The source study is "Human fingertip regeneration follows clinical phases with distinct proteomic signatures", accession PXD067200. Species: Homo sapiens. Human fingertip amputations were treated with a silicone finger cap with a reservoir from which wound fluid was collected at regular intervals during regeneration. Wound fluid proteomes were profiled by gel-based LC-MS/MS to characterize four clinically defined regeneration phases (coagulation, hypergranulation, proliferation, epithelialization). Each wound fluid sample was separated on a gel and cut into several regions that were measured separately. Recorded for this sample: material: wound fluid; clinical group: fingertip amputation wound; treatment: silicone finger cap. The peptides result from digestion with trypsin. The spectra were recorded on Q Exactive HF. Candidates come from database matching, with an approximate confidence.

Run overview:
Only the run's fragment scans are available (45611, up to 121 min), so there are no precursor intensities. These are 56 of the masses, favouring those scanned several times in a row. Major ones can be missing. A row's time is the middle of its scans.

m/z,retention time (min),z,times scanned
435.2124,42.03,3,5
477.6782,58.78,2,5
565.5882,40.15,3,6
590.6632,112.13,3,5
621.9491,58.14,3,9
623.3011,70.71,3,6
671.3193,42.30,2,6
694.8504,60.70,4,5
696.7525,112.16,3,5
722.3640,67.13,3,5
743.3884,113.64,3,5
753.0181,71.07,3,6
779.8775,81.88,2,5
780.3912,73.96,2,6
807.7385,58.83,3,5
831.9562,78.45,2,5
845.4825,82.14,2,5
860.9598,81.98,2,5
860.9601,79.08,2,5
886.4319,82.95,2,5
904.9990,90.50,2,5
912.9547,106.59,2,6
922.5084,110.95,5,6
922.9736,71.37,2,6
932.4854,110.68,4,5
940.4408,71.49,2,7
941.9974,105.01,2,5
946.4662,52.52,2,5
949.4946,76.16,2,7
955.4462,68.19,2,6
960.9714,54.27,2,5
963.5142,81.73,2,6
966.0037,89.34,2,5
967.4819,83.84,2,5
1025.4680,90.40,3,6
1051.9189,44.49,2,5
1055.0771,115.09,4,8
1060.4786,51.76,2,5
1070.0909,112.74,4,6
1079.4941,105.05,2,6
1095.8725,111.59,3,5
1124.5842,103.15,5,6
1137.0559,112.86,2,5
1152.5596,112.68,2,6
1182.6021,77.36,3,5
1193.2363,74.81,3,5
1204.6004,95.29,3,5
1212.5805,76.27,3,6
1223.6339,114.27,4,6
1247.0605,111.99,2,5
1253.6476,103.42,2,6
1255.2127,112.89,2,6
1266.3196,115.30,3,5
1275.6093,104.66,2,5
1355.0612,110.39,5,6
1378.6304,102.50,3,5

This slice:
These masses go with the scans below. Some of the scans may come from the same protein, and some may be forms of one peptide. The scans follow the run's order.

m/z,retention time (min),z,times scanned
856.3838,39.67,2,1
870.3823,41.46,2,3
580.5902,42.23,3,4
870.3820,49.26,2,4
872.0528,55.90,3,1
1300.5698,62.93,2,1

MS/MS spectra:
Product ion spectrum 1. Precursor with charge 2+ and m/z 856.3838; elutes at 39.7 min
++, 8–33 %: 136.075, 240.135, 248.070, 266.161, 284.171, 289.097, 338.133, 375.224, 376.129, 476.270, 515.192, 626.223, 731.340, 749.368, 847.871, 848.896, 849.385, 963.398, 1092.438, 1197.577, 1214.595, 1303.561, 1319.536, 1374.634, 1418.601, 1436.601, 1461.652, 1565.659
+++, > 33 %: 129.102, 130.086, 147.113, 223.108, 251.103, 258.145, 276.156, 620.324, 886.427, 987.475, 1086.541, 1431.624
Ranked matches: {"SYSC[+57.0215]QVTHEGSTVEK": "secure, 99%"}
From: Immunoglobulin lambda constant 2 (IGLC2, P0DOY2) (or a close relative)
Ions assigned: 129.102: y(1)-H2O; 130.086: y(1)-NH3; 136.075: Y immonium; 147.113: y(1); 223.108: a(2); 248.070: int SC[+57.0215]; 251.103: b(2); 258.145: y(2)-H2O; 276.156: y(2); 289.097: int C[+57.0215]Q; 338.133: b(3); 375.224: y(3); 376.129: int SC[+57.0215]Q; 476.270: y(4); 620.324: y(6); 626.223: b(5); 731.340: y(13)^2+; 749.368: y(7); 847.871: precursor-NH3^2+; 886.427: y(8); 963.398: b(8); 987.475: y(9); 1086.541: y(10); 1092.438: b(9); 1197.577: y(11)-NH3; 1214.595: y(11); 1319.536: b(12)-H2O; 1374.634: y(12); 1418.601: b(13)-H2O; 1436.601: b(13); 1461.652: y(13); 1565.659: b(14)

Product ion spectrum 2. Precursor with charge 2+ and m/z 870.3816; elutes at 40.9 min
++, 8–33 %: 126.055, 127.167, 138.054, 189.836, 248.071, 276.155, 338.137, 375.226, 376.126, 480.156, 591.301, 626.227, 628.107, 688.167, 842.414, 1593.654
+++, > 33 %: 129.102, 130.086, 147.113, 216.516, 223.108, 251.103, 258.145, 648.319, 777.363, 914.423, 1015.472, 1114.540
Relative to scan 1, this peptide measures about 28.00 Da heavier. The peaks in common include scan 1's b(2), b(3), b(5), y(1), y(2) and y(3). Shifted by that mass: scan 1's b(14) to 1593.654, y(6) to 648.319, y(7) to 777.363, y(8) to 914.423, y(9) to 1015.472.
Ranked matches: {"SYSC[+57.0215]QVTHEGS[+27.9949]TVEK": "uncertain, 50%", "SYSC[+57.0215]QVTHEGST[+27.9949]VEK": "outside chance, 35%"}
From: Immunoglobulin lambda constant 2 (IGLC2, P0DOY2) (or a close relative)
Ions assigned for the first candidate: 129.102: y(1)-H2O; 130.086: y(1)-NH3; 147.113: y(1); 223.108: a(2); 248.071: int SC[+57.0215]; 251.103: b(2); 258.145: y(2)-H2O; 276.155: y(2); 338.137: b(3); 375.226: y(3); 376.126: int SC[+57.0215]Q; 480.156: b(4)-H2O; 591.301: y(5); 626.227: b(5); 648.319: y(6); 777.363: y(7); 914.423: y(8); 1015.472: y(9); 1114.540: y(10); 1593.654: b(14)

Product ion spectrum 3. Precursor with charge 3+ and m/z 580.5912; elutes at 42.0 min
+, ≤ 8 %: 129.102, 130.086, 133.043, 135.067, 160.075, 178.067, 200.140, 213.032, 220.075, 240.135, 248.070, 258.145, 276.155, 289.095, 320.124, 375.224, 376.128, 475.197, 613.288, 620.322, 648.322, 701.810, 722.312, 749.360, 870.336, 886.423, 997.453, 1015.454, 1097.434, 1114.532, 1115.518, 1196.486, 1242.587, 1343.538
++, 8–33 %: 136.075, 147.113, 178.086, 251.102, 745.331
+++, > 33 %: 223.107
Compared with scan 1, this peptide measures about 28.00 Da heavier. Recurring here: scan 1's b(2), y(1), y(2), y(3), y(6), y(7) and y(8). Shifted by that mass, divided by the ion's charge: scan 1's y(9) to 1015.454, y(10) to 1114.532, y(11) to 1242.587, y(13)^2+ to 745.331.
Ranked matches: {"SYSC[+57.0215]QVT[+27.9949]HEGSTVEK": "probable, 90%"}
From: Immunoglobulin lambda constant 2 (IGLC2, P0DOY2) (or a close relative)
Ions assigned: 129.102: y(1)-H2O; 130.086: y(1)-NH3; 133.043: C(cam) immonium; 136.075: Y immonium; 147.113: y(1); 220.075: int SC[+57.0215]-CO; 223.107: a(2); 248.070: int SC[+57.0215]; 251.102: b(2); 258.145: y(2)-H2O; 276.155: y(2); 289.095: int C[+57.0215]Q; 320.124: b(3)-H2O; 375.224: y(3); 376.128: int SC[+57.0215]Q; 475.197: int SC[+57.0215]QV; 613.288: y(11)-NH3^2+; 620.322: y(6); 701.810: y(12)^2+; 745.331: y(13)^2+; 749.360: y(7); 886.423: y(8); 997.453: y(9)-H2O; 1015.454: y(9); 1114.532: y(10); 1242.587: y(11)

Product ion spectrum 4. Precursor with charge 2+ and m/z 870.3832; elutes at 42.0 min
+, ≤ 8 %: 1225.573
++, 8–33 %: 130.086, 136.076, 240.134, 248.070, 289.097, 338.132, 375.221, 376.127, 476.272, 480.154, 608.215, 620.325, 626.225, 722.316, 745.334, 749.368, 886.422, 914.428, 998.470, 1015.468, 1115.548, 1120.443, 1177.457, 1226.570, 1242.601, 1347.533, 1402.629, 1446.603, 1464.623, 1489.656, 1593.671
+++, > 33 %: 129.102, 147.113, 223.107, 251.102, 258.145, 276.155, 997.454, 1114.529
The same neutral mass as scan 3, in a different charge state and at about the same time. The peaks in common include scan 3's y(3), y(6), y(7), y(8), y(9), y(10), y(11) and y(13)^2+.
Ranked matches: {"SYSC[+57.0215]QVT[+27.9949]HEGSTVEK": "probable, 90%"}
From: Immunoglobulin lambda constant 2 (IGLC2, P0DOY2) (or a close relative)
Ions assigned: 129.102: y(1)-H2O; 130.086: y(1)-NH3; 136.076: Y immonium; 147.113: y(1); 223.107: a(2); 248.070: int SC[+57.0215]; 251.102: b(2); 258.145: y(2)-H2O; 276.155: y(2); 289.097: int C[+57.0215]Q; 338.132: b(3); 375.221: y(3); 376.127: int SC[+57.0215]Q; 476.272: y(4); 480.154: b(4)-H2O; 608.215: b(5)-H2O; 620.325: y(6); 626.225: b(5); 745.334: y(13)^2+; 749.368: y(7); 886.422: y(8); 997.454: y(9)-H2O; 1015.468: y(9); 1114.529: y(10); 1120.443: b(9); 1177.457: b(10); 1225.573: y(11)-NH3; 1226.570: y(11)-NH3 isotope; 1242.601: y(11); 1347.533: b(12)-H2O; 1402.629: y(12); 1446.603: b(13)-H2O; 1464.623: b(13); 1489.656: y(13)

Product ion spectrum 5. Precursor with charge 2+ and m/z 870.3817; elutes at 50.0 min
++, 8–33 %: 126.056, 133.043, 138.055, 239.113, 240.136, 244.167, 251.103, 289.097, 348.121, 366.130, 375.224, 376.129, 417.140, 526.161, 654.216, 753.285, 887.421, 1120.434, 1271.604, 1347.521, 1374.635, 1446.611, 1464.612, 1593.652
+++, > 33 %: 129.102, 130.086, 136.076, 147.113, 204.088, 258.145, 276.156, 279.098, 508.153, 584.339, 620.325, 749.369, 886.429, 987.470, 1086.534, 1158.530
Ranked matches: {"S[+27.9949]YSC[+57.0215]QVTHEGSTVEK": "uncertain, 45%", "[+27.9949]-SYSC[+57.0215]QVTHEGSTVEK": "outside chance, 20%", "SYS[+27.9949]C[+57.0215]QVTHEGSTVEK": "outside chance, 20%"}
From: Immunoglobulin lambda constant 2 (IGLC2, P0DOY2) (or a close relative)
Ions assigned for the first candidate: 129.102: y(1)-H2O; 130.086: y(1)-NH3; 133.043: C(cam) immonium; 136.076: Y immonium; 147.113: y(1); 239.113: int TH; 251.103: a(2); 258.145: y(2)-H2O; 276.156: y(2); 279.098: b(2); 289.097: int C[+57.0215]Q; 348.121: b(3)-H2O; 366.130: b(3); 375.224: y(3); 376.129: int SC[+57.0215]Q; 508.153: b(4)-H2O; 526.161: b(4); 620.325: y(6); 654.216: b(5); 749.369: y(7); 753.285: b(6); 886.429: y(8); 987.470: y(9); 1086.534: y(10); 1120.434: b(9); 1347.521: b(12)-H2O; 1374.635: y(12); 1464.612: b(13); 1593.652: b(14)

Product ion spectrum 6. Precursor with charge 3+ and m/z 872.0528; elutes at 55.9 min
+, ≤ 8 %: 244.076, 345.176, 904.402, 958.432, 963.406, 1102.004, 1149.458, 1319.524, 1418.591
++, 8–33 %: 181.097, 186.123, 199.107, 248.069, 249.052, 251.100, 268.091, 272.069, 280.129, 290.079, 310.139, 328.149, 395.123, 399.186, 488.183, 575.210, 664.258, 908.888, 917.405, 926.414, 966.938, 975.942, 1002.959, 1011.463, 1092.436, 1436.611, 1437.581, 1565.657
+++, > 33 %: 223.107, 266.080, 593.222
Relative to scan 1, this peptide measures about 902.38 Da heavier. The peaks in common include that scan's b(2), b(8), b(9), b(13) and b(14).
Ranked matches: {"SYSC[+57.0215]QVTHEGSTVEK[+57.0215]TVAPTEC[+57.0215]S": "uncertain, 60%", "SYSC[+57.0215]QVTHEGSTVE[+57.0215]KTVAPTEC[+57.0215]S": "outside chance, 15%", "another sequence or form": "outside chance, 25%"}
From: Immunoglobulin lambda constant 2 (IGLC2, P0DOY2) (or a close relative), if the peptide is right
Ions assigned for the first candidate: 181.097: int PT-H2O; 199.107: int PT; 223.107: a(2); 248.069: y(2)-H2O; 251.100: b(2); 266.080: y(2); 272.069: int EC[+57.0215]-H2O; 290.079: int EC[+57.0215]; 310.139: a(3); 328.149: int PTE; 345.176: int GSTV; 395.123: y(3); 399.186: int APTE; 488.183: int PTEC[+57.0215]; 575.210: y(5)-H2O; 593.222: y(5); 664.258: y(6); 917.405: b(16)-H2O^2+; 926.414: b(16)^2+; 963.406: b(8); 966.938: b(17)-H2O^2+; 975.942: b(17)^2+; 1002.959: b(18)-NH3^2+; 1011.463: b(18)^2+; 1092.436: b(9); 1102.004: b(20)-NH3^2+; 1149.458: b(10); 1319.524: b(12)-H2O; 1418.591: b(13)-H2O; 1436.611: b(13); 1565.657: b(14)

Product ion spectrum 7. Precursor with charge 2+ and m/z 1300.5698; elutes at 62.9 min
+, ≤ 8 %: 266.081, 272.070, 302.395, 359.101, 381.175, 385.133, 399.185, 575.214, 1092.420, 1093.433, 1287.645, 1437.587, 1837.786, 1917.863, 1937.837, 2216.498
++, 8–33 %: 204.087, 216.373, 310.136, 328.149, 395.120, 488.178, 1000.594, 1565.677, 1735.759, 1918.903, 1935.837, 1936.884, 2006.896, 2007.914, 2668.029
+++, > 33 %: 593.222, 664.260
Ranked matches: {"SYSC[+57.0215]QVTHEGSTVEK[+43.0058]TVAPTEC[+57.0215]S": "uncertain, 40%", "another sequence or form": "uncertain, 60%"}
From: Immunoglobulin lambda constant 2 (IGLC2, P0DOY2) (or a close relative), if the peptide is right
Ions assigned: 266.081: y(2); 310.136: a(3); 328.149: int PTE; 395.120: y(3); 399.185: int APTE; 488.178: int PTEC[+57.0215]; 575.214: y(5)-H2O; 593.222: y(5); 664.260: y(6); 1092.420: b(9); 1093.433: b(9) isotope; 1565.677: b(14); 1837.786: b(16); 1936.884: b(17); 2007.914: b(18)

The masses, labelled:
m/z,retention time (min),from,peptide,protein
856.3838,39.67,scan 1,SYSC[+57.0215]QVTHEGSTVEK,IGLC2 (or a close relative)
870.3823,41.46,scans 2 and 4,SYSC[+57.0215]QVT[+27.9949]HEGSTVEK,IGLC2 (or a close relative)
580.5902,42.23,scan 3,SYSC[+57.0215]QVT[+27.9949]HEGSTVEK,IGLC2 (or a close relative)
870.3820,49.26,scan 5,S[+27.9949]YSC[+57.0215]QVTHEGSTVEK (site uncertain),IGLC2 (or a close relative)
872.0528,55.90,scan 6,SYSC[+57.0215]QVTHEGSTVEK[+57.0215]TVAPTEC[+57.0215]S (uncertain),"IGLC2 (or a close relative), if the peptide is right"
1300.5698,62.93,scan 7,SYSC[+57.0215]QVTHEGSTVEK[+43.0058]TVAPTEC[+57.0215]S (only a guess),"IGLC2 (or a close relative), if the peptide is right"